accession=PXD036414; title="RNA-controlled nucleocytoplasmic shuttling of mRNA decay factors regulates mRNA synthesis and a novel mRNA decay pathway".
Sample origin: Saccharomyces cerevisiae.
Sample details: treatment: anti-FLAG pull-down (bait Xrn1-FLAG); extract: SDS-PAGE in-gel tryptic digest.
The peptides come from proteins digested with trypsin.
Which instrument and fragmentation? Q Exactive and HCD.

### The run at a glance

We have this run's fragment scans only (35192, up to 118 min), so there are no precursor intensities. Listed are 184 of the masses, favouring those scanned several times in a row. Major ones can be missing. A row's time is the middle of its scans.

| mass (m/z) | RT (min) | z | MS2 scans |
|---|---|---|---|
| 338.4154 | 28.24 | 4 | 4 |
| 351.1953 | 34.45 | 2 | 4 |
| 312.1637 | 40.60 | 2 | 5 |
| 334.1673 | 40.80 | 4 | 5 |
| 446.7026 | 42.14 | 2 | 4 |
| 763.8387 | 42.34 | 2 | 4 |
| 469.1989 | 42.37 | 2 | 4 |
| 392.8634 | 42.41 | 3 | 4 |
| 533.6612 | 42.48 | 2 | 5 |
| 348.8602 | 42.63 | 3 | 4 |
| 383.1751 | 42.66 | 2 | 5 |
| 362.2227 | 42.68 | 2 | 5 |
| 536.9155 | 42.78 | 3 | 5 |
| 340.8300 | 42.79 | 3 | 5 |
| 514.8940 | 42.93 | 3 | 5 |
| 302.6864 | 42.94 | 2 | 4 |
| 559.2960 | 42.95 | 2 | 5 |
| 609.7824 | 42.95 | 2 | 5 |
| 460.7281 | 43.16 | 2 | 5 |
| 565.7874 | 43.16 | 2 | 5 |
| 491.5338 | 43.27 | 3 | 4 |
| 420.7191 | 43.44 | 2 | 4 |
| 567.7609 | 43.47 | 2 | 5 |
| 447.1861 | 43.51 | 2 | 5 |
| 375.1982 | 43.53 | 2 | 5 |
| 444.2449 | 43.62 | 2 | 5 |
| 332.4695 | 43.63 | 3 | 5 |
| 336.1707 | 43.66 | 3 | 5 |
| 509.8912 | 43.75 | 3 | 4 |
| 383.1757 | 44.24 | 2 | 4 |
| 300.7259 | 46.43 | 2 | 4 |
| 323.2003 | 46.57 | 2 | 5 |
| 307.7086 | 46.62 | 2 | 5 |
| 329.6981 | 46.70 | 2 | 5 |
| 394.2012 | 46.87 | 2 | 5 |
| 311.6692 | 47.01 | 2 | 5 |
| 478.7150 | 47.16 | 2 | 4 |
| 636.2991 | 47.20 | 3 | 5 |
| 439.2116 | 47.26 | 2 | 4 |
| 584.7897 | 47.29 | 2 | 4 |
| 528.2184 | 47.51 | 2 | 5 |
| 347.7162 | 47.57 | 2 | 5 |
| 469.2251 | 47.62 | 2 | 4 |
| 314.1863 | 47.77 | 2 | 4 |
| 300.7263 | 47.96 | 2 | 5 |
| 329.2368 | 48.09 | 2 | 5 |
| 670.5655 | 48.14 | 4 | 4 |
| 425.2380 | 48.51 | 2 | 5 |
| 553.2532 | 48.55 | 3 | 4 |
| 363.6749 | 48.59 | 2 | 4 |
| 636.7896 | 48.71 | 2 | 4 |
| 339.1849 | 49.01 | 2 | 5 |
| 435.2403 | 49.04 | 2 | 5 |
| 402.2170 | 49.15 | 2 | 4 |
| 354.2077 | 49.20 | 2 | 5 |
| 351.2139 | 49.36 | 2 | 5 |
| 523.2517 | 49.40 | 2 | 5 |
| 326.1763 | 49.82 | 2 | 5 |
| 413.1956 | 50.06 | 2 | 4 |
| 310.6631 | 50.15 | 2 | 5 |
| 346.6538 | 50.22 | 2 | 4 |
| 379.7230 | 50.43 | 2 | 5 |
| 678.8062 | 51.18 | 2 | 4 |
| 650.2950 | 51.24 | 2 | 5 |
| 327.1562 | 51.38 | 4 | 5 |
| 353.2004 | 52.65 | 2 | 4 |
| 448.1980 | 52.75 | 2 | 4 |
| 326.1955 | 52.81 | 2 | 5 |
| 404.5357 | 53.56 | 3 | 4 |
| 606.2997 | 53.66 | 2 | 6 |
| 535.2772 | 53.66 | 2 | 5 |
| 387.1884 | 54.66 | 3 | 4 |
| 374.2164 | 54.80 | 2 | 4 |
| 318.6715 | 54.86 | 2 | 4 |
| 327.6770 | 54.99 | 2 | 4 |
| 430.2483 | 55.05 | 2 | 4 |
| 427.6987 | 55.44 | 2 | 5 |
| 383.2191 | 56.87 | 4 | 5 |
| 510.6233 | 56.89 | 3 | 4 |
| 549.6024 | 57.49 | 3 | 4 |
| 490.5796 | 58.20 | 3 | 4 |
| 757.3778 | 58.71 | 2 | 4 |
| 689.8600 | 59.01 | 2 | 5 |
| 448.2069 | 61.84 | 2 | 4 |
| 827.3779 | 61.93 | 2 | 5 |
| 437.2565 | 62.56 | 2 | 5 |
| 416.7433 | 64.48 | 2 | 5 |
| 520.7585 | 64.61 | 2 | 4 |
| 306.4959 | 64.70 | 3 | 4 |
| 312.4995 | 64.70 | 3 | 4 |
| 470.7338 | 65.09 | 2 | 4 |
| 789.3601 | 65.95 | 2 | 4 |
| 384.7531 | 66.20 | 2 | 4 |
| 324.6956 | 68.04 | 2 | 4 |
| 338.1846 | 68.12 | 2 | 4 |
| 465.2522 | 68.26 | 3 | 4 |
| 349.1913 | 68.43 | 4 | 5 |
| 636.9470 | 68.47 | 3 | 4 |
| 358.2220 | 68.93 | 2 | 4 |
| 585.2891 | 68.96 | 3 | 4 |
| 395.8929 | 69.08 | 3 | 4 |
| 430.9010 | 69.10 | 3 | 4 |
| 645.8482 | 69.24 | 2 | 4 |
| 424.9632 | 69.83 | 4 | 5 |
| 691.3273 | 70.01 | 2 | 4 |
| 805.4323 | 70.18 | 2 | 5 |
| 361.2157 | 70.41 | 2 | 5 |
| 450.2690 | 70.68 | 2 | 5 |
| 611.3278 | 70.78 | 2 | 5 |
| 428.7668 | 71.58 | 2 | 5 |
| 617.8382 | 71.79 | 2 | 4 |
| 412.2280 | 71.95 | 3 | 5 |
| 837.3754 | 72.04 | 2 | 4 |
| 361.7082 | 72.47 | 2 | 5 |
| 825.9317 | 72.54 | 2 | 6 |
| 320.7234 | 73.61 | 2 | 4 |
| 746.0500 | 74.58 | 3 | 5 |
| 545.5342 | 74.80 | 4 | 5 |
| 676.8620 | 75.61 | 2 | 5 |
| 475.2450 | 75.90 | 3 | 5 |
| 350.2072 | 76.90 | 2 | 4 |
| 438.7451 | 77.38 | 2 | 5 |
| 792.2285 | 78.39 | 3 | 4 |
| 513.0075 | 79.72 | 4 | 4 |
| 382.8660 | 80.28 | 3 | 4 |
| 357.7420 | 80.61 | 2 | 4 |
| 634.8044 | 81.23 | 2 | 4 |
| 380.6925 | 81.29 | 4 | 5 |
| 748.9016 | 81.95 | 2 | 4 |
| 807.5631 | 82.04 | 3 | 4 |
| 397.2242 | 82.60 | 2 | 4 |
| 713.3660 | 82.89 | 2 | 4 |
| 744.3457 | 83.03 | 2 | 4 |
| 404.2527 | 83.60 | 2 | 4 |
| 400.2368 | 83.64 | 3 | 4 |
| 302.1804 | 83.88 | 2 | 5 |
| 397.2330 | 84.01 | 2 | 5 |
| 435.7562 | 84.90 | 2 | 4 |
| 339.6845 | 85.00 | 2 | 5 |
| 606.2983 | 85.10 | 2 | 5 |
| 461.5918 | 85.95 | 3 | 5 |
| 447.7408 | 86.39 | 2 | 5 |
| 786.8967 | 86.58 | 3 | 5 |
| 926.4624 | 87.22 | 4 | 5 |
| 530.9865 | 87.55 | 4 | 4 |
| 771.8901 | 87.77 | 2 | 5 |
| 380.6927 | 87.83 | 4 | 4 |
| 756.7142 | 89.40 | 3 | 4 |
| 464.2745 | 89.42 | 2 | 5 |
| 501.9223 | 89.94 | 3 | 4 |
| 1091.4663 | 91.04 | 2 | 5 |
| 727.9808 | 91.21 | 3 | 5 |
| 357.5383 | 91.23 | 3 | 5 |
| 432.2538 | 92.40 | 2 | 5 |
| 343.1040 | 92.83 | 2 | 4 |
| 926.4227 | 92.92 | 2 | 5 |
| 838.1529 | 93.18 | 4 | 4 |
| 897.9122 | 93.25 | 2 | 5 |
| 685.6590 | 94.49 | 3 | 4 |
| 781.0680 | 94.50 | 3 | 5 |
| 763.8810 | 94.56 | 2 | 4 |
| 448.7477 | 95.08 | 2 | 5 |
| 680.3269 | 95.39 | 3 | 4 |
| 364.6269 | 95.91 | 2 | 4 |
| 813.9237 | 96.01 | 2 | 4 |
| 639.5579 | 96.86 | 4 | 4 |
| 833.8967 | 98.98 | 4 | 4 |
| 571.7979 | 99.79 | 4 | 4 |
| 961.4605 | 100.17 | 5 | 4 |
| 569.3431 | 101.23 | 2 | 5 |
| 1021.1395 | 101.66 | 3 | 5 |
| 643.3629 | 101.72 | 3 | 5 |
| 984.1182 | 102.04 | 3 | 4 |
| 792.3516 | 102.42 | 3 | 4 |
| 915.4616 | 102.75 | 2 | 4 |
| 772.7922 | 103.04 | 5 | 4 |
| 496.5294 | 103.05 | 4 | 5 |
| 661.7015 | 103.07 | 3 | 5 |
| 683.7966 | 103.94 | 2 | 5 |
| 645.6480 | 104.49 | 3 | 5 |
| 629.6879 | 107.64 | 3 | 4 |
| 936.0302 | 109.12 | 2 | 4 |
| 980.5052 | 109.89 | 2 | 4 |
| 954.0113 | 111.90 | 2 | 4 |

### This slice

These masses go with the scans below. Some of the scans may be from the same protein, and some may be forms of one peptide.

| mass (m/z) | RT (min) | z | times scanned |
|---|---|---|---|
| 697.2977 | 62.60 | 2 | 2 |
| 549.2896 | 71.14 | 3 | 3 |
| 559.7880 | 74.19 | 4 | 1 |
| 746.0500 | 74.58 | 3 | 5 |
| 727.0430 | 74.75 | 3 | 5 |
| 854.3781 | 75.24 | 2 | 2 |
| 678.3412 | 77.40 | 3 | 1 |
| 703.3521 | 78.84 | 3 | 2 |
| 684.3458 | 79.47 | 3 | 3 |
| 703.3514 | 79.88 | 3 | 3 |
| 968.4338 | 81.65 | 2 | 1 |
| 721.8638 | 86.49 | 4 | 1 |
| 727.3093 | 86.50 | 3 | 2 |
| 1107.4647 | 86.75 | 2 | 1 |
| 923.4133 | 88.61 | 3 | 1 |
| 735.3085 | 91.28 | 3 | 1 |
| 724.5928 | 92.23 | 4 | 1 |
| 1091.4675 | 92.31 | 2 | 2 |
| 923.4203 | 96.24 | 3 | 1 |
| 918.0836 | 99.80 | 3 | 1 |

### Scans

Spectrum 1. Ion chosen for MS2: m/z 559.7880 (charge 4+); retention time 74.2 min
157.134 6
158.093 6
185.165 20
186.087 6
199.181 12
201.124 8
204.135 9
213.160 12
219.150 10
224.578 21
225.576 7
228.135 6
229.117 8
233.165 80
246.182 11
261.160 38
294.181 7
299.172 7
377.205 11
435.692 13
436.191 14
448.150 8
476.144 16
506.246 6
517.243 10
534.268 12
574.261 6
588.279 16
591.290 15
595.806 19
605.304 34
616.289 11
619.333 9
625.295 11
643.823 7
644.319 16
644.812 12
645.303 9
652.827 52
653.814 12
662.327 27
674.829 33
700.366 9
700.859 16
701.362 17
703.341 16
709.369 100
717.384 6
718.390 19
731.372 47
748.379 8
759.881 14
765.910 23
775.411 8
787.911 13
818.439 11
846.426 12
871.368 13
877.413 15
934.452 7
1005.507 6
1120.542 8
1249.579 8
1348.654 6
What each peak is:
299.172,internal NAI
377.205,y3
506.246,y4
574.261,b4-NH3
591.290,b4
616.289,y10-H2O++
619.333,y5
625.295,y10++
644.319,b5-H2O
645.303,b5-NH3
662.327,b5
674.829,y11++
731.372,y12++
748.379,y6
775.411,b6
787.911,y13++
877.413,y7
1005.507,y8
1120.542,y9
1249.579,y10
1348.654,y11
Candidate: K(cam)YQNAIIVEDKEELETEK, weak; (cam)-KYQNAIIVEDKEELETEK, very weak

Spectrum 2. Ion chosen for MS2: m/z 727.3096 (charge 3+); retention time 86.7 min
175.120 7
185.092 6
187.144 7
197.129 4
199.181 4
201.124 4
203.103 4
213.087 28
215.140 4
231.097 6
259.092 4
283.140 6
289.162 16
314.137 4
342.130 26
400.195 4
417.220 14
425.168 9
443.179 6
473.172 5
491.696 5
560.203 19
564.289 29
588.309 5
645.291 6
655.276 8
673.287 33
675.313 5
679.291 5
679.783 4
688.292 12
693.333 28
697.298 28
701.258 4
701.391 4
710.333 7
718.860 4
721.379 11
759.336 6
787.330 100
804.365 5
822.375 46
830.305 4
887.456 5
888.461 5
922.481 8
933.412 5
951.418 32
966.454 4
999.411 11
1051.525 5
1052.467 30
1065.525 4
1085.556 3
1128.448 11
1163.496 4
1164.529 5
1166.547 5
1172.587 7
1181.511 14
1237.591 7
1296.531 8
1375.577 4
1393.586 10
What each peak is:
175.120,y1
185.092,internal PD-CO
201.124,internal SI
203.103,internal ET-CO
213.087,internal PD
231.097,internal ET
259.092,internal EE
289.162,y2
342.130,internal PDE
400.195,y3-NH3
417.220,y3
443.179,internal PDET
473.172,b4
560.203,b5
564.289,y4
645.291,a6
655.276,b6-H2O
673.287,b6
688.292,y11-H2O++
693.333,y5
697.298,y11++
701.258,internal PDETEE
759.336,a7
787.330,b7
804.365,y6-H2O
822.375,y6
933.412,y7-H2O
951.418,y7
999.411,b9
1052.467,y8
1128.448,b10
1163.496,y9-H2O
1181.511,y9
1296.531,y10
1375.577,y11-H2O
1393.586,y11
Candidate: M(ox)D(-h2o)LDSINPDETEEEFQNR, weak; M(ox)DLD(-h2o)SINPDETEEEFQNR, weak; M(ox)DLDS(-h2o)INPDETEEEFQNR, very weak

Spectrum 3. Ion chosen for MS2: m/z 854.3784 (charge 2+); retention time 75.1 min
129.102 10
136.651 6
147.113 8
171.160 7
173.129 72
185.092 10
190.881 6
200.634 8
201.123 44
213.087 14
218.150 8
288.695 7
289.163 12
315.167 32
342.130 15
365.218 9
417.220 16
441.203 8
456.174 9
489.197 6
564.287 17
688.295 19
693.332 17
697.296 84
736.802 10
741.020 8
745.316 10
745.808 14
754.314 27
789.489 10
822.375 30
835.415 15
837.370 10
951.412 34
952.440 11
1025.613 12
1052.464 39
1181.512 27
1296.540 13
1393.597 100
What each peak is:
173.129,a2
185.092,internal PD-CO
201.123,b2
213.087,internal PD
289.163,y2
315.167,b3
342.130,internal PDE
417.220,y3
456.174,internal NPDE
564.287,y4
688.295,y11-H2O++
693.332,y5
697.296,y11++
745.316,y12-H2O++
745.808,y12-NH3++
754.314,y12++
822.375,y6
951.412,y7
1052.464,y8
1181.512,y9
1296.540,y10
1393.597,y11
Candidate: SINPDETEEEFQNR, very strong

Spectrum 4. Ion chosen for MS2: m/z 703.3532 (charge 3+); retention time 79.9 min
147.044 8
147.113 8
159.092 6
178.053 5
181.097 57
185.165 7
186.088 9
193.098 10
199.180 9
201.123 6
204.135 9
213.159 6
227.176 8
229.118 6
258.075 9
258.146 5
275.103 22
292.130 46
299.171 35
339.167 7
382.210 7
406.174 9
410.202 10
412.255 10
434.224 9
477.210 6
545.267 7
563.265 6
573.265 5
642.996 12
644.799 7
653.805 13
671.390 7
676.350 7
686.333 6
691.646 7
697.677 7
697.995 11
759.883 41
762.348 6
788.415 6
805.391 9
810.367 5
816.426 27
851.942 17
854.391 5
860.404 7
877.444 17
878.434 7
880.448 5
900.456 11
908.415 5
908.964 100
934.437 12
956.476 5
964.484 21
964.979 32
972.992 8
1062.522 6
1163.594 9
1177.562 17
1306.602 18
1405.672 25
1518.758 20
What each peak is:
147.113,y1
185.165,internal IV-CO
186.088,internal NA
199.180,internal II-CO
201.123,internal VE-CO
213.159,internal IV
227.176,internal II
229.118,internal VE
258.146,internal KE
275.103,b2-NH3
292.130,b2
299.171,internal NAI
406.174,b3
412.255,internal NAII
434.224,y3
477.210,b4
563.265,y4
573.265,b5-NH3
644.799,y10-H2O++
653.805,y10++
676.350,y5
697.677,parent-NH3+++
759.883,y12++
805.391,y6
816.426,y13++
851.942,y14++
900.456,y15-NH3++
908.964,y15++
934.437,y7
964.484,y16-NH3++
964.979,y16-NH3++ isotope
972.992,y16++
1062.522,y8
1177.562,y9
1306.602,y10
1405.672,y11
1518.758,y12
Candidate: YQNAIIVEDKEELETE(cam)K, very weak; YQNAIIVEDKEELETEK(cam), very weak; YQNAIIVEDKEELE(cam)TEK, very weak

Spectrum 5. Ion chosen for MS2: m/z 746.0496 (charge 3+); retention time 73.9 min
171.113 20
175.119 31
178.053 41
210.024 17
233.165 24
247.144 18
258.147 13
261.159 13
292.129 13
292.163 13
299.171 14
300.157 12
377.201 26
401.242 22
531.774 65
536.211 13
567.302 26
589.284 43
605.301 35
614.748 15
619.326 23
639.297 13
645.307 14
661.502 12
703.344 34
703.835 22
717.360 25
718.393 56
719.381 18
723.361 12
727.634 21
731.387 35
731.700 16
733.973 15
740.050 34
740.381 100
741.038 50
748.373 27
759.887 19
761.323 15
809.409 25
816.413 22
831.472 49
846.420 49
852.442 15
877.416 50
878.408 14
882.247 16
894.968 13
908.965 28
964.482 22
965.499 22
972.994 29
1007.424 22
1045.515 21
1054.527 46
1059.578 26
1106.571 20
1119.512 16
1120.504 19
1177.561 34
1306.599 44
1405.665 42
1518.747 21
What each peak is:
258.147,y2-H2O
292.129,internal YQ
292.163,b2
299.171,internal NAI
377.201,y3
531.774,y8++
589.284,y9++
605.301,b5
619.326,y5
703.344,y11++
718.393,b6
740.050,parent-H2O+++
740.381,parent-NH3+++
748.373,y6
759.887,y12++
809.409,b13++
816.413,y13++
831.472,b7
877.416,y7
908.965,y15++
964.482,y16-NH3++
972.994,y16++
1045.515,b17++
1054.527,y17++
1059.578,b9
1177.561,y9
1306.599,y10
1405.665,y11
1518.747,y12
Candidate: KYQNAIIVEDK(cam)EELETEK, moderate; KYQNAIIVED(cam)KEELETEK, very weak

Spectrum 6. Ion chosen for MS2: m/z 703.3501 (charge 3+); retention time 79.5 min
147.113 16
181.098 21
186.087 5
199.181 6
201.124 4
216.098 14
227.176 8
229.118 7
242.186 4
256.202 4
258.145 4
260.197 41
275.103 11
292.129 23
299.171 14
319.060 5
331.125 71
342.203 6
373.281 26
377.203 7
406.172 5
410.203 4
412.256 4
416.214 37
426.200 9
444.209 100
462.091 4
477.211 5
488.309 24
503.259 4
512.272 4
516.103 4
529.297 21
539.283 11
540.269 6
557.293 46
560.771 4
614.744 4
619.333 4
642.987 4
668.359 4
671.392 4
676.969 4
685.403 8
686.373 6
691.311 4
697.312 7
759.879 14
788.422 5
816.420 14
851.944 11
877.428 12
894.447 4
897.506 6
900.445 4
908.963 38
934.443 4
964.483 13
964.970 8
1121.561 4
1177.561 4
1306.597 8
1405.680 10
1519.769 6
What each peak is:
147.113,y1
258.145,y2-H2O
275.103,b2-NH3
292.129,b2
299.171,internal NAI
342.203,internal IVE
377.203,y3
406.172,b3
412.256,internal NAII
477.211,b4
503.259,y8++
619.333,y5
759.879,y12++
816.420,y13++
851.944,y14++
877.428,y7
900.445,y15-NH3++
908.963,y15++
964.483,y16-NH3++
1177.561,y9
1306.597,y10
1405.680,y11
Candidate: YQNAIIVED(cam)KEELETEK, weak; YQNAIIVE(cam)DKEELETEK, very weak; YQNAIIVEDK(cam)EELETEK, very weak

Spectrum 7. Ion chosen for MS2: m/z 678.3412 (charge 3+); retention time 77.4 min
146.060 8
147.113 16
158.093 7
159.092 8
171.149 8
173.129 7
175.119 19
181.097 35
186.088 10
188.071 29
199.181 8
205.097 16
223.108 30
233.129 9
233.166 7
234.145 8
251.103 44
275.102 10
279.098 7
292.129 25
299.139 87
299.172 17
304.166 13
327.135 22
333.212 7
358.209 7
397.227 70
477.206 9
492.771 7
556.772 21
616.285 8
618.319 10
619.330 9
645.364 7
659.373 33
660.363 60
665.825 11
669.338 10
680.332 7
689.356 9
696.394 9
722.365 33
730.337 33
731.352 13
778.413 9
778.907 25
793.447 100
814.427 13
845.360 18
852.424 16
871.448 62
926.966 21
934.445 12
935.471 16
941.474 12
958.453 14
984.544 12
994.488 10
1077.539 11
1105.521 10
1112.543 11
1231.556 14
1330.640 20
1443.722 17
What each peak is:
147.113,y1
275.102,b2-NH3
292.129,b2
299.172,internal NAI
477.206,b4
616.285,y10++
619.330,y5
665.825,y11++
722.365,y12++
731.352,y6-NH3
778.907,y13++
814.427,y14++
871.448,y15++
926.966,y16-NH3++
935.471,y16++
1330.640,y11
1443.722,y12
Candidate: YQNAIIVED(-h2o)KEELETEK, weak; YQNAIIVE(-h2o)DKEELETEK, very weak; YQNAIIVEDKE(-h2o)ELETEK, very weak; YQNAIIVEDKEE(-h2o)LETEK, very weak

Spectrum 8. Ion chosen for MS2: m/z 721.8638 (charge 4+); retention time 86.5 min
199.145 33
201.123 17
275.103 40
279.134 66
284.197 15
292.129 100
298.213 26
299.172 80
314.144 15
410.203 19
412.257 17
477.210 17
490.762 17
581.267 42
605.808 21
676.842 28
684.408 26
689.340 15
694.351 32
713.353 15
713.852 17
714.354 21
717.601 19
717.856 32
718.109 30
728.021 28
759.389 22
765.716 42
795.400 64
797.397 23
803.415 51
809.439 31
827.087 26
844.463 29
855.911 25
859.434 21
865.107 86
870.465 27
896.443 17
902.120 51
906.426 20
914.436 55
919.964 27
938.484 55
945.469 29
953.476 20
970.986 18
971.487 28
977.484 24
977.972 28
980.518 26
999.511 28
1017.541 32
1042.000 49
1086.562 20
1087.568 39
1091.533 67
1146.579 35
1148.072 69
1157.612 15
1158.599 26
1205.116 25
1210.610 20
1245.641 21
What each peak is:
275.103,b2-NH3
292.129,b2
298.213,internal AII
299.172,internal NAI
314.144,internal QNA
412.257,internal NAII
477.210,b4
490.762,y7++
581.267,y4
605.808,y9++
694.351,y5
717.601,parent-NH3++++
717.856,y11-H2O++
728.021,y17+++
765.716,y18+++
795.400,y6
803.415,y19+++
827.087,y20+++
855.911,y13++
865.107,y21+++
919.964,y14++
977.484,y15++
980.518,y7
1042.000,y16++
1091.533,y17++
1148.072,y18++
1210.610,y9
Candidate: YQNAIIVEDKEELETEK(cam)TIYNER, strong

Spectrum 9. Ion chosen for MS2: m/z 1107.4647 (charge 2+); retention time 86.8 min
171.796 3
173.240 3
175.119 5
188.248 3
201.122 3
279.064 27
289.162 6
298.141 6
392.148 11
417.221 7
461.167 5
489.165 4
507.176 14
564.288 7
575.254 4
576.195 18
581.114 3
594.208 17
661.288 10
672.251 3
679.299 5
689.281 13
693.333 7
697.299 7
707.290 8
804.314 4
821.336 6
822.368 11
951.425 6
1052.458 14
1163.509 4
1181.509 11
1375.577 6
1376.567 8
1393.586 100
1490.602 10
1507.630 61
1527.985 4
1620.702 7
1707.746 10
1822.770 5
Compared with scan 3, this peptide measures about 506.17 Da heavier. Recurring here: scan 3's y4, y5, y6, y7, y8, y9, y11 and y11++. Shifted by that mass: scan 3's b2 to 707.290 (b6 here), b3 to 821.336 (b7 here).
What each peak is:
175.119,y1
201.122,internal SI
279.064,b2
289.162,y2
392.148,b3
417.221,y3
489.165,b4-H2O
507.176,b4
564.288,y4
576.195,b5-H2O
594.208,b5
679.299,a6
689.281,b6-H2O
693.333,y5
697.299,y11++
707.290,b6
804.314,b7-NH3
821.336,b7
822.368,y6
951.425,y7
1052.458,y8
1163.509,y9-H2O
1181.509,y9
1375.577,y11-H2O
1376.567,y11-NH3
1393.586,y11
1490.602,y12-NH3
1507.630,y12
1620.702,y13
1707.746,y14
1822.770,y15
Candidate: M(diox)DLDSINPDETEEEFQNR, strong

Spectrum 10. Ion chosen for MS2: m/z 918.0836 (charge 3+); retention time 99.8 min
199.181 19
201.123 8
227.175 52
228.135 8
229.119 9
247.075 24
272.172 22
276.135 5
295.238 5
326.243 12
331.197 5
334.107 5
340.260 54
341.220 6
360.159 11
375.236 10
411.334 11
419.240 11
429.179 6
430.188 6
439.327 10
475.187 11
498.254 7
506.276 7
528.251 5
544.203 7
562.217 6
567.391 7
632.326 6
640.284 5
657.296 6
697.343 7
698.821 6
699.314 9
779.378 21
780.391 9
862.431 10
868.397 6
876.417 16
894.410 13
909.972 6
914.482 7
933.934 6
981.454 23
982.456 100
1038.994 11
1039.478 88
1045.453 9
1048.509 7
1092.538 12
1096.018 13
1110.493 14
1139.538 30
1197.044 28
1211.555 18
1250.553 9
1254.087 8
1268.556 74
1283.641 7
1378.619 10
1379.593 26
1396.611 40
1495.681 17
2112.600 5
What each peak is:
247.075,b2
360.159,b3
375.236,y3
475.187,b4
544.203,b5-H2O
562.217,b5
632.326,y10++
657.296,b6-H2O
868.397,b8-H2O
876.417,y14++
933.934,y15++
982.456,y16++
1039.478,y17++
1096.018,y18++
1139.538,y19++
1197.044,y20++
Candidate: MDLDSINPDETEEEFQN(deam)RVNSIR, very weak; MDLDSINPDETEEEFQNRVN(deam)SIR, very weak; MDLDSINPDETEEEFQ(deam)NRVNSIR, very weak

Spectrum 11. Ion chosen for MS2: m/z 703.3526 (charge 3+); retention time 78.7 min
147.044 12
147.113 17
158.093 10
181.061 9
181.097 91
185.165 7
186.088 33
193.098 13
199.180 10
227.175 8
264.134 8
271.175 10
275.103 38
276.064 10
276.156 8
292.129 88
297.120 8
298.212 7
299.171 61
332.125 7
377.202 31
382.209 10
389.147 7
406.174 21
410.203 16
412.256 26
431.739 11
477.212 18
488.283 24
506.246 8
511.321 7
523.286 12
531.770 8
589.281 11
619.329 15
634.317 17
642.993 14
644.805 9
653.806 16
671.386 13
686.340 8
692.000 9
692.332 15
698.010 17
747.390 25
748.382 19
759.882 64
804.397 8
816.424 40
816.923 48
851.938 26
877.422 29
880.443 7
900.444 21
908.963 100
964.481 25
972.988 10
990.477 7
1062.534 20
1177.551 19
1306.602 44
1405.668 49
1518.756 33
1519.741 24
Against scan 8, the neutral mass is about 776.39 Da lighter. Recurring here: that scan's b2 and b4. Moved by the same mass, divided by the ion's charge: that scan's y14++ to 531.770 (y8++ here), y15++ to 589.281 (y9++ here), y16++ to 653.806 (y10++ here), y18++ to 759.882 (y12++ here).
What each peak is:
147.113,y1
158.093,internal NA-CO
186.088,internal NA
199.180,internal II-CO
227.175,internal II
264.134,a2
275.103,b2-NH3
276.156,y2
292.129,b2
298.212,internal AII
299.171,internal NAI
377.202,y3
389.147,b3-NH3
406.174,b3
412.256,internal NAII
477.212,b4
506.246,y4
531.770,y8++
589.281,y9++
619.329,y5
644.805,y10-H2O++
653.806,y10++
686.340,b6-NH3
748.382,y6
759.882,y12++
816.424,y13++
816.923,y13++ isotope
851.938,y14++
877.422,y7
900.444,y15-NH3++
908.963,y15++
964.481,y16-NH3++
972.988,y16++
1062.534,y8
1177.551,y9
1306.602,y10
1405.668,y11
1518.756,y12
Candidate: YQNAIIVEDK(cam)EELETEK, strong

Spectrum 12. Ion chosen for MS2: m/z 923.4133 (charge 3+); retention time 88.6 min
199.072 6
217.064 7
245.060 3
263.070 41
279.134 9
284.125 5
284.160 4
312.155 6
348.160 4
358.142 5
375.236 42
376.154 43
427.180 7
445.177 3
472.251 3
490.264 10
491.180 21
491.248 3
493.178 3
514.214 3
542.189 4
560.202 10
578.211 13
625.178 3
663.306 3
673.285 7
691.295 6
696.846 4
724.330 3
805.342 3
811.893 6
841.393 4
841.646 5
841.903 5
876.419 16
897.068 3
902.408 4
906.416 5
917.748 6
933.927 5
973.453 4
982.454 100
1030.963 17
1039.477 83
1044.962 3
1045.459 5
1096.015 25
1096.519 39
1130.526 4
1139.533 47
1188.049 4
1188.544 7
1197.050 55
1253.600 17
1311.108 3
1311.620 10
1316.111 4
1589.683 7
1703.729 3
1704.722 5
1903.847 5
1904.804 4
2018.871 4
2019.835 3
What each peak is:
199.072,b2-CH4SO
245.060,b2-H2O
263.070,b2
312.155,b3-CH4SO
348.160,a3
358.142,b3-H2O
375.236,y3
376.154,b3
427.180,b4-CH4SO
472.251,y4-H2O
490.264,y4
491.180,b4
514.214,b5-CH4SO
560.202,b5-H2O
578.211,b5
663.306,a6
673.285,b6-H2O
691.295,b6
696.846,y11++
805.342,b7
811.893,y13++
876.419,y14++
917.748,parent-NH3+++
933.927,y15++
973.453,y16-H2O++
982.454,y16++
1030.963,y17-NH3++
1039.477,y17++
1096.015,y18++
1096.519,y18++ isotope
1130.526,y19-H2O++
1139.533,y19++
1188.049,y20-H2O++
1188.544,y20-NH3++
1197.050,y20++
1253.600,y21++
1311.108,y22++
Candidate: M(ox)DLDSINPDETEEEFQNRVN(deam)SIR, strong

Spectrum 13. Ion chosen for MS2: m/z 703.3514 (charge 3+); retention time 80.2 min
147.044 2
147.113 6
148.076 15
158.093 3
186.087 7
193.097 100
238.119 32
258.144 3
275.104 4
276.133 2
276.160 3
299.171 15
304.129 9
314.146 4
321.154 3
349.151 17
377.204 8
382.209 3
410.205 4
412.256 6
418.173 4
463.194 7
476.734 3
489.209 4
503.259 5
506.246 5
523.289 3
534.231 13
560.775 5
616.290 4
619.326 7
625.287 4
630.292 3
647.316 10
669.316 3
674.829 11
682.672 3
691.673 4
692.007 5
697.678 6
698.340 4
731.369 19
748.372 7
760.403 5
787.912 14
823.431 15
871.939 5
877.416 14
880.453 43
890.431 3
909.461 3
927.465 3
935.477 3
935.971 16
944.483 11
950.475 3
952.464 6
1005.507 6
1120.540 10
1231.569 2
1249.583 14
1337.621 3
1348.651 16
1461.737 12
Same precursor as scan 11, but 2 min later. A modification may sit on another residue here, which would move the fragments between the two sites. Recurring here: scan 11's y1, y3, y4, y5, y6 and y7.
What each peak is:
147.113,y1
158.093,internal NA-CO
186.087,internal NA
193.097,a1
258.144,y2-H2O
299.171,internal NAI
314.146,internal QNA
321.154,a2
349.151,b2
377.204,y3
412.256,internal NAII
463.194,b3
503.259,y8++
506.246,y4
534.231,b4
560.775,y9++
616.290,y10-H2O++
619.326,y5
630.292,b5-NH3
647.316,b5
674.829,y11++
697.678,parent-NH3+++
731.369,y12++
748.372,y6
760.403,b6
787.912,y13++
823.431,y14++
871.939,y15-NH3++
877.416,y7
880.453,y15++
935.477,y16-H2O++
935.971,y16-NH3++
944.483,y16++
1005.507,y8
1120.540,y9
1231.569,y10-H2O
1249.583,y10
1348.651,y11
1461.737,y12
Candidate: (cam)-YQNAIIVEDKEELETEK, moderate

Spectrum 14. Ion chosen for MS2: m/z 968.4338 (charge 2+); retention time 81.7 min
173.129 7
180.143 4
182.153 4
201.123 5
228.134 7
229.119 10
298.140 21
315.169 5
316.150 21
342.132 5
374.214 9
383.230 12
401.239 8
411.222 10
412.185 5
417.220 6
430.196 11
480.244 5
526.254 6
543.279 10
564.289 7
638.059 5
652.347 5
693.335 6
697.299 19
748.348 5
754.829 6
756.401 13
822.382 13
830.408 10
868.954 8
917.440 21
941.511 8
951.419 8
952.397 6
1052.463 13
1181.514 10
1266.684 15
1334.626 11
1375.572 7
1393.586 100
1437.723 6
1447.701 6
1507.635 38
Compared with scan 3, this peptide measures about 228.11 Da heavier. Recurring here: that scan's y4, y5, y6, y7, y8, y9, y11 and y11++. Moved by the same mass: that scan's b3 to 543.279 (b5 here).
What each peak is:
201.123,a2
228.134,internal IN
229.119,b2
298.140,b3-H2O
315.169,internal SIN
316.150,b3
342.132,internal PDE
411.222,b4-H2O
417.220,y3
430.196,internal DSIN
526.254,b5-NH3
543.279,b5
564.289,y4
693.335,y5
697.299,y11++
822.382,y6
951.419,y7
1052.463,y8
1181.514,y9
1375.572,y11-H2O
1393.586,y11
1507.635,y12
Candidate: LDSINPDETEEEFQNR, very strong

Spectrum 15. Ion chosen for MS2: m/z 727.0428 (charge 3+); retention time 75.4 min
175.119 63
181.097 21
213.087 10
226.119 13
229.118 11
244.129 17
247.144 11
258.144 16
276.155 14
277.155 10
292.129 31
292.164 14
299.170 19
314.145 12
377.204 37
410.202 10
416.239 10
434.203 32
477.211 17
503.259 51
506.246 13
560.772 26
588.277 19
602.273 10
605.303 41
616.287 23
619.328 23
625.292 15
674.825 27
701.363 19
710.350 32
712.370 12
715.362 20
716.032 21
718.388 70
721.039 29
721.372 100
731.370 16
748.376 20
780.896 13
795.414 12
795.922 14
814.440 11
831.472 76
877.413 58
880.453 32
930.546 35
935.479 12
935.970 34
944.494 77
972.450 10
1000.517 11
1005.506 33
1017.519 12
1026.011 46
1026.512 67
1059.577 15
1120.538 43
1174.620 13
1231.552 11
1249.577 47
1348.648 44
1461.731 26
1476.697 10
Compared with scan 11, this peptide measures about 71.07 Da heavier. The peaks in common include that scan's y2, y3, y4, y5, y6 and y7.
What each peak is:
229.118,internal VE
244.129,internal DK
258.144,y2-H2O
276.155,y2
292.129,internal YQ
292.164,b2
299.170,internal NAI
314.145,internal QNA
377.204,y3
416.239,b7++
477.211,internal YQNA
503.259,y8++
506.246,y4
560.772,y9++
588.277,b5-NH3
605.303,b5
616.287,y10-H2O++
619.328,y5
625.292,y10++
674.825,y11++
701.363,b6-NH3
718.388,b6
721.039,parent-H2O+++
721.372,parent-NH3+++
731.370,y12++
748.376,y6
780.896,b13++
814.440,b7-NH3
831.472,b7
877.413,y7
880.453,y15++
930.546,b8
935.479,y16-H2O++
935.970,y16-NH3++
1005.506,y8
1026.011,y17++
1026.512,y17++ isotope
1059.577,b9
1120.538,y9
1174.620,b10
1249.577,y10
1348.648,y11
1461.731,y12
Candidate: KYQNAIIVEDKEELETEK, very strong

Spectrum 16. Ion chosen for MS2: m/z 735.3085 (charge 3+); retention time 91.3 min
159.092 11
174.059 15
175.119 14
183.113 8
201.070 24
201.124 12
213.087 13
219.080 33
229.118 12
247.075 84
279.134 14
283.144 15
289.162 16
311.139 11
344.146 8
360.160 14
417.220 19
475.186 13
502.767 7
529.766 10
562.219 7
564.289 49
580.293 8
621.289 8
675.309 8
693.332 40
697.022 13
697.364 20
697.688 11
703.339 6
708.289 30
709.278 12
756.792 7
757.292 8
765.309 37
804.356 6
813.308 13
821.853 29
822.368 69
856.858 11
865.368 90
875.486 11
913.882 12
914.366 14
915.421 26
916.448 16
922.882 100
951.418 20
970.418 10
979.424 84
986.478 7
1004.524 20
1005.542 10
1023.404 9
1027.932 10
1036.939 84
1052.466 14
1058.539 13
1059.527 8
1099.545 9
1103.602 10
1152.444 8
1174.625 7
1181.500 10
Against scan 9, this peptide measures about 10.01 Da lighter. Shared peaks include scan 9's y2, y3, y4, y5, y6, y7, y8 and y9.
What each peak is:
175.119,y1
183.113,internal SI-H2O
201.124,internal SI
219.080,a2
229.118,internal DL
247.075,b2
289.162,y2
344.146,internal DLD
360.160,b3
417.220,y3
475.186,b4
562.219,b5
564.289,y4
675.309,b6
693.332,y5
708.289,y11++
756.792,y12-NH3++
757.292,y12-NH3++ isotope
765.309,y12++
821.853,y13++
822.368,y6
856.858,y14-NH3++
865.368,y14++
913.882,y15-H2O++
914.366,y15-NH3++
922.882,y15++
951.418,y7
970.418,y16-H2O++
979.424,y16++
1023.404,b9
1027.932,y17-H2O++
1036.939,y17++
1052.466,y8
1152.444,b10
1181.500,y9
Candidate: MDLDSINPDETEEEFQNR with a sodium ion in place of a proton (+21.982 Da) (unlocalised), strong

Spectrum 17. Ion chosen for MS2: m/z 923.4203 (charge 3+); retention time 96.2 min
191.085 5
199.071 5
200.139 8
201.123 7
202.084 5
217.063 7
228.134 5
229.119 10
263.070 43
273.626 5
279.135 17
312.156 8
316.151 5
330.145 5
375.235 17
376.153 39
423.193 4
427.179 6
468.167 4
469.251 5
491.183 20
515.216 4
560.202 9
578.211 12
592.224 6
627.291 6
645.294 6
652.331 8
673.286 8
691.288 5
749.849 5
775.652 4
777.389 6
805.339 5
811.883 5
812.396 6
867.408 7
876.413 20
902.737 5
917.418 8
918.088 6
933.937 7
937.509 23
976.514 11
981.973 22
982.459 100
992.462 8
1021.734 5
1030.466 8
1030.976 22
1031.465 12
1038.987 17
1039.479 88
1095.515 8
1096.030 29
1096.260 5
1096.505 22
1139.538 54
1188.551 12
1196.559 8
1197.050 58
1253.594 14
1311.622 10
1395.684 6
What each peak is:
199.071,b2-CH4SO
200.139,internal IN-CO
201.123,internal SI
228.134,internal IN
229.119,internal DL
263.070,b2
312.156,b3-CH4SO
316.151,internal LDS
375.235,y3
376.153,b3
491.183,b4
560.202,b5-H2O
578.211,b5
673.286,b6-H2O
691.288,b6
805.339,b7
811.883,y13++
867.408,y14-H2O++
876.413,y14++
917.418,parent-H2O+++
933.937,y15++
982.459,y16++
1030.466,y17-H2O++
1030.976,y17-NH3++
1039.479,y17++
1096.030,y18++
1139.538,y19++
1188.551,y20-NH3++
1197.050,y20++
1253.594,y21++
Candidate: M(ox)DLDSINPDETEEEFQNRVN(deam)SIR, weak; M(ox)DLDSINPDETEEEFQN(deam)RVNSIR, very weak; M(ox)DLDSINPDETEEEFQ(deam)NRVNSIR, very weak

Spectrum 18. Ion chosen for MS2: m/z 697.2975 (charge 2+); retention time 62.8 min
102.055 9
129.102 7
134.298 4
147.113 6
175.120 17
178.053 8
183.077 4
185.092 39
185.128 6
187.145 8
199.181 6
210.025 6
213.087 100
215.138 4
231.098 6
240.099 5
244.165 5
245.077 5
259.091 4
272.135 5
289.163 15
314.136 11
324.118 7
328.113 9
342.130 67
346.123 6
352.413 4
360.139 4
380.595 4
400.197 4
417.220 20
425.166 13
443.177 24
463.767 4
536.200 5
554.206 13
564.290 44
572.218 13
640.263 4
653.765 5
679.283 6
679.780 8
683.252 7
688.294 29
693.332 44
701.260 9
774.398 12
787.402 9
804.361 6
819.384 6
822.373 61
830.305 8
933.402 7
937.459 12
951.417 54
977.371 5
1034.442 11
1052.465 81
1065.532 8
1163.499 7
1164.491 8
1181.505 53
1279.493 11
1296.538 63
Compared with scan 3, the neutral mass is about 314.16 Da lighter. Shared peaks include that scan's y3, y4, y5, y6, y7, y8, y9 and y10.
What each peak is:
102.055,immonium E
175.120,y1
185.092,a2
213.087,b2
231.098,internal ET
245.077,internal DE
259.091,internal EE
272.135,y2-NH3
289.163,y2
314.136,a3
324.118,b3-H2O
328.113,internal DET-H2O
342.130,b3
346.123,internal DET
360.139,internal ETE
400.197,y3-NH3
417.220,y3
425.166,b4-H2O
443.177,b4
554.206,b5-H2O
564.290,y4
572.218,b5
640.263,y10-NH3++
683.252,b6-H2O
688.294,parent-H2O++
693.332,y5
701.260,b6
804.361,y6-H2O
822.373,y6
830.305,b7
933.402,y7-H2O
951.417,y7
977.371,b8
1052.465,y8
1163.499,y9-H2O
1164.491,y9-NH3
1181.505,y9
1296.538,y10
Candidate: PDETEEEFQNR, very strong

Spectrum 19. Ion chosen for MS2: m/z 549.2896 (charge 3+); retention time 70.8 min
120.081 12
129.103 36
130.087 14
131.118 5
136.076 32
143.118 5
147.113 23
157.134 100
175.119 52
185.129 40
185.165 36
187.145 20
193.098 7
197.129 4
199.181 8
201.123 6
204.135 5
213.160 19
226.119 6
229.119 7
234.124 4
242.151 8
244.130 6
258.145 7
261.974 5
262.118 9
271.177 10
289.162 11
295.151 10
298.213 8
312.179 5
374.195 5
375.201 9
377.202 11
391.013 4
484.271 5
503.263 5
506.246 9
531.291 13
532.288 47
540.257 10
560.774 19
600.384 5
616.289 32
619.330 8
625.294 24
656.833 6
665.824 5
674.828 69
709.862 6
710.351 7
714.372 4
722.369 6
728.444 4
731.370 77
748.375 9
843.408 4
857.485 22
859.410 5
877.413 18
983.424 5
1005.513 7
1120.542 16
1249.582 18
Compared with scan 11, the neutral mass is about 462.19 Da lighter. Recurring here: that scan's y1, y3, y4, y5, y6 and y7.
What each peak is:
129.103,y1-H2O
130.087,y1-NH3
147.113,y1
157.134,a2
185.129,b2
185.165,internal IV-CO
201.123,internal VE-CO
213.160,internal IV
229.119,internal VE
244.130,internal DK
258.145,y2-H2O
298.213,b3
377.202,y3
503.263,y8++
506.246,y4
560.774,y9++
616.289,y10-H2O++
619.330,y5
625.294,y10++
665.824,y11-H2O++
674.828,y11++
722.369,y12-H2O++
731.370,y12++
748.375,y6
859.410,y7-H2O
877.413,y7
1005.513,y8
1120.542,y9
1249.582,y10
Candidate: AIIVEDKEELETEK, very strong

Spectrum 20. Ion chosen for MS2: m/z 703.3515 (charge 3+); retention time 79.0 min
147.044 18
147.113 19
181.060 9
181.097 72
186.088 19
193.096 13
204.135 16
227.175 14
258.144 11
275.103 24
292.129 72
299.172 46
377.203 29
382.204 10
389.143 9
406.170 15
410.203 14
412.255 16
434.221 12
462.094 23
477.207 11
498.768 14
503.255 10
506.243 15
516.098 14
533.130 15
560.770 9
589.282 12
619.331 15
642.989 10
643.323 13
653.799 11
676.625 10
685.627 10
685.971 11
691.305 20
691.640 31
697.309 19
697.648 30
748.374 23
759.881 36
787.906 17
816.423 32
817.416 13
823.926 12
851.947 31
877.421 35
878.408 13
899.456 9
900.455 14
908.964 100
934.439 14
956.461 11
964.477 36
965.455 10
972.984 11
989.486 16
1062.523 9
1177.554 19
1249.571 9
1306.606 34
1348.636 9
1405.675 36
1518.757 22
What each peak is:
147.113,y1
186.088,internal NA
227.175,internal II
258.144,y2-H2O
275.103,b2-NH3
292.129,b2
299.172,internal NAI
377.203,y3
389.143,b3-NH3
406.170,b3
412.255,internal NAII
477.207,b4
506.243,y4
589.282,y9++
619.331,y5
653.799,y10++
748.374,y6
759.881,y12++
816.423,y13++
851.947,y14++
877.421,y7
900.455,y15-NH3++
908.964,y15++
964.477,y16-NH3++
972.984,y16++
1062.523,y8
1177.554,y9
1306.606,y10
1405.675,y11
1518.757,y12
Candidate: YQNAIIVEDK(cam)EELETEK, weak; YQNAIIVEDKE(cam)ELETEK, very weak; YQNAIIVED(cam)KEELETEK, very weak

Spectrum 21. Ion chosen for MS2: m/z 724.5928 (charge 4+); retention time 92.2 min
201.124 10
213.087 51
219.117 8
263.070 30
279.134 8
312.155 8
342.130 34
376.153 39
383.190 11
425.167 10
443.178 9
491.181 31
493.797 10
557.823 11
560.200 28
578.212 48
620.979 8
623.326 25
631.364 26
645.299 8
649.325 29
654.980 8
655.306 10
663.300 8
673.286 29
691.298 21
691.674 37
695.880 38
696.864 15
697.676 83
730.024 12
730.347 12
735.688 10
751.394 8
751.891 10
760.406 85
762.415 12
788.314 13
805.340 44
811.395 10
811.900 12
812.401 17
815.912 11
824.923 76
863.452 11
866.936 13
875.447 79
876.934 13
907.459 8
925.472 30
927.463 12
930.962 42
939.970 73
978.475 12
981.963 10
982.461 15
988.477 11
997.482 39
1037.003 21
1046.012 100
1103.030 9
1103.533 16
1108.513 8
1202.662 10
Compared with scan 12, this peptide measures about 127.12 Da heavier. Shared peaks include scan 12's b2, b3, b4, b5, b6 and b7. Shifted by that mass, divided by the ion's charge: scan 12's y11++ to 760.406 (y12++ here), y13++ to 875.447 (y14++ here), y14++ to 939.970 (y15++ here), y15++ to 997.482 (y16++ here), y16++ to 1046.012 (y17++ here).
What each peak is:
201.124,internal SI
213.087,internal PD
263.070,b2
312.155,b3-CH4SO
342.130,internal PDE
376.153,b3
443.178,internal PDET
491.181,b4
493.797,y8++
557.823,y9++
560.200,b5-H2O
578.212,b5
631.364,y10++
663.300,a6
673.286,b6-H2O
691.298,b6
695.880,y11++
697.676,y17+++
735.688,y18+++
751.394,y12-H2O++
751.891,y12-NH3++
760.406,y12++
788.314,b7-NH3
805.340,b7
815.912,y13-H2O++
824.923,y13++
866.936,y14-NH3++
875.447,y14++
930.962,y15-H2O++
939.970,y15++
988.477,y16-H2O++
997.482,y16++
1037.003,y17-H2O++
1046.012,y17++
1103.030,y18++
1103.533,y18++ isotope
Candidate: M(ox)DLDSINPDETEEEFQNRVNSIRK, very strong

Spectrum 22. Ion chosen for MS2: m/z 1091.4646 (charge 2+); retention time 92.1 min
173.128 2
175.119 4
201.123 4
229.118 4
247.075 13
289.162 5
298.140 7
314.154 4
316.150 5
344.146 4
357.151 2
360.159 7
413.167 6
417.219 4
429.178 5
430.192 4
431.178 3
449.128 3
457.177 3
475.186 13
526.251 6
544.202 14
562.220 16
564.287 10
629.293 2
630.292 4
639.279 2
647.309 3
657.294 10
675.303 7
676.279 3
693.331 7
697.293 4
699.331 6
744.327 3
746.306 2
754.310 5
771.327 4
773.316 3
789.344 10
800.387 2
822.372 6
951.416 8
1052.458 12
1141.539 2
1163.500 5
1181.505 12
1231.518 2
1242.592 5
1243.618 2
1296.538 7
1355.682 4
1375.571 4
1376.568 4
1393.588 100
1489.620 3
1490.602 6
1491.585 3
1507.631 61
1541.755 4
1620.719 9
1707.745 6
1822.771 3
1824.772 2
Relative to scan 16, this peptide measures about 21.99 Da lighter. Shared peaks include scan 16's y2, y3, y4, y5, y6, y7, y8 and y9. Shifted by that mass, divided by the ion's charge: that scan's y11++ to 697.293, y12++ to 754.310.
What each peak is:
173.128,internal SI-CO
175.119,y1
201.123,internal SI
229.118,internal DL
247.075,b2
289.162,y2
298.140,internal LDS-H2O
316.150,internal LDS
344.146,internal DLD
360.159,b3
417.219,y3
430.192,internal DSIN
431.178,internal DLDS
457.177,b4-H2O
475.186,b4
544.202,b5-H2O
562.220,b5
564.287,y4
647.309,a6
657.294,b6-H2O
675.303,b6
693.331,y5
697.293,y11++
754.310,y12++
771.327,b7-H2O
789.344,b7
822.372,y6
951.416,y7
1052.458,y8
1163.500,y9-H2O
1181.505,y9
1231.518,b11
1296.538,y10
1375.571,y11-H2O
1376.568,y11-NH3
1393.588,y11
1490.602,y12-NH3
1507.631,y12
1620.719,y13
1707.745,y14
1822.771,y15
Candidate: MDLDSINPDETEEEFQNR, very strong

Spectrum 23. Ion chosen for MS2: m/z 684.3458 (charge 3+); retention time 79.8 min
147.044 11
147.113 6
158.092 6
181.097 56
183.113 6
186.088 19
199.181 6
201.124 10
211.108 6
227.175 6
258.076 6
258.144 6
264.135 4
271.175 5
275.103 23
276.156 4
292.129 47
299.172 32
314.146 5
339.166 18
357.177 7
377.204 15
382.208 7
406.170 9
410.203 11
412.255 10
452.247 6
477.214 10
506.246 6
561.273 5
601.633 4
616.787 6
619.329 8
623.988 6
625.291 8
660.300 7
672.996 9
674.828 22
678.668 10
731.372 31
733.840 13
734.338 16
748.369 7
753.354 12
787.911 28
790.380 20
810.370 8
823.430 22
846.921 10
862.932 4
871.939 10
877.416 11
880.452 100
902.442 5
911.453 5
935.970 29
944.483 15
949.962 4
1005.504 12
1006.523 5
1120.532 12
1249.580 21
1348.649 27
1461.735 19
Compared with scan 11, this peptide measures about 57.02 Da lighter. Recurring here: that scan's b4, y1, y2, y3, y4, y5, y6 and y7. Moved by the same mass, divided by the ion's charge: that scan's y8 to 1005.504, y9 to 1120.532, y10 to 1249.580, y10++ to 625.291, y11 to 1348.649.
What each peak is:
147.113,y1
158.092,internal NA-CO
186.088,internal NA
199.181,internal II-CO
227.175,internal II
258.144,y2-H2O
264.135,a2
275.103,b2-NH3
276.156,y2
292.129,b2
299.172,internal NAI
314.146,internal QNA
377.204,y3
406.170,b3
412.255,internal NAII
477.214,b4
506.246,y4
616.787,y10-NH3++
619.329,y5
625.291,y10++
674.828,y11++
678.668,parent-NH3+++
731.372,y12++
748.369,y6
787.911,y13++
823.430,y14++
871.939,y15-NH3++
877.416,y7
880.452,y15++
935.970,y16-NH3++
944.483,y16++
1005.504,y8
1120.532,y9
1249.580,y10
1348.649,y11
1461.735,y12
Candidate: YQNAIIVEDKEELETEK, very strong

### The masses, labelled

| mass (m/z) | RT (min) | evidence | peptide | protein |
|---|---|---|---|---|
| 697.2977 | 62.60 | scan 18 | PDETEEEFQNR | XRN1 |
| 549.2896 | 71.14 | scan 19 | AIIVEDKEELETEK | XRN1 |
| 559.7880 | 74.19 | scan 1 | K(cam)YQNAIIVEDKEELETEK (only a guess) | XRN1, if the peptide is right |
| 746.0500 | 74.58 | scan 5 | KYQNAIIVEDK(cam)EELETEK (site uncertain) | XRN1 |
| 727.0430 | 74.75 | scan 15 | KYQNAIIVEDKEELETEK | XRN1 |
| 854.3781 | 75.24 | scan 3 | SINPDETEEEFQNR | XRN1 |
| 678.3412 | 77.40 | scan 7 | YQNAIIVED(-h2o)KEELETEK (site uncertain) | XRN1 |
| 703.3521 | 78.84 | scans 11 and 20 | YQNAIIVEDK(cam)EELETEK | XRN1 |
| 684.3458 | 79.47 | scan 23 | YQNAIIVEDKEELETEK | XRN1 |
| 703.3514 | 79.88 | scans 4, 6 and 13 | (cam)-YQNAIIVEDKEELETEK (uncertain) | XRN1, if the peptide is right |
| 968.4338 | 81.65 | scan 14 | LDSINPDETEEEFQNR | XRN1 |
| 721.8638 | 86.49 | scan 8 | YQNAIIVEDKEELETEK(cam)TIYNER | XRN1 |
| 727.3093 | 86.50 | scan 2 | M(ox)D(-h2o)LDSINPDETEEEFQNR (site uncertain) | XRN1 |
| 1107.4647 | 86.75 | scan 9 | M(diox)DLDSINPDETEEEFQNR | XRN1 |
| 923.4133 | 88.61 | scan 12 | M(ox)DLDSINPDETEEEFQNRVN(deam)SIR | XRN1 |
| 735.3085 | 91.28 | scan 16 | MDLDSINPDETEEEFQNR, carrying a sodium ion in place of a proton (+21.982 Da) at an undetermined site | XRN1 |
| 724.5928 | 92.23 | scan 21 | M(ox)DLDSINPDETEEEFQNRVNSIRK | XRN1 |
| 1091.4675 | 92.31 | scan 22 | MDLDSINPDETEEEFQNR | XRN1 |
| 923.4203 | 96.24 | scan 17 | M(ox)DLDSINPDETEEEFQNRVN(deam)SIR (site uncertain) | XRN1 |
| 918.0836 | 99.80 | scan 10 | MDLDSINPDETEEEFQN(deam)RVNSIR (site uncertain) | XRN1 |

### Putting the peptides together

- Scans 2, 3, 5, 7, 8, 9, 10, 11, 12, 14, 15, 16, 17, 18, 19, 21, 22 and 23: 10 peptides of 5'-3' exoribonuclease 1 (XRN1, P22147). These scans cover residues 457-480 and 484-507 of its 1528 residues. Scans 1, 4, 6, 13 and 20 may belong here too.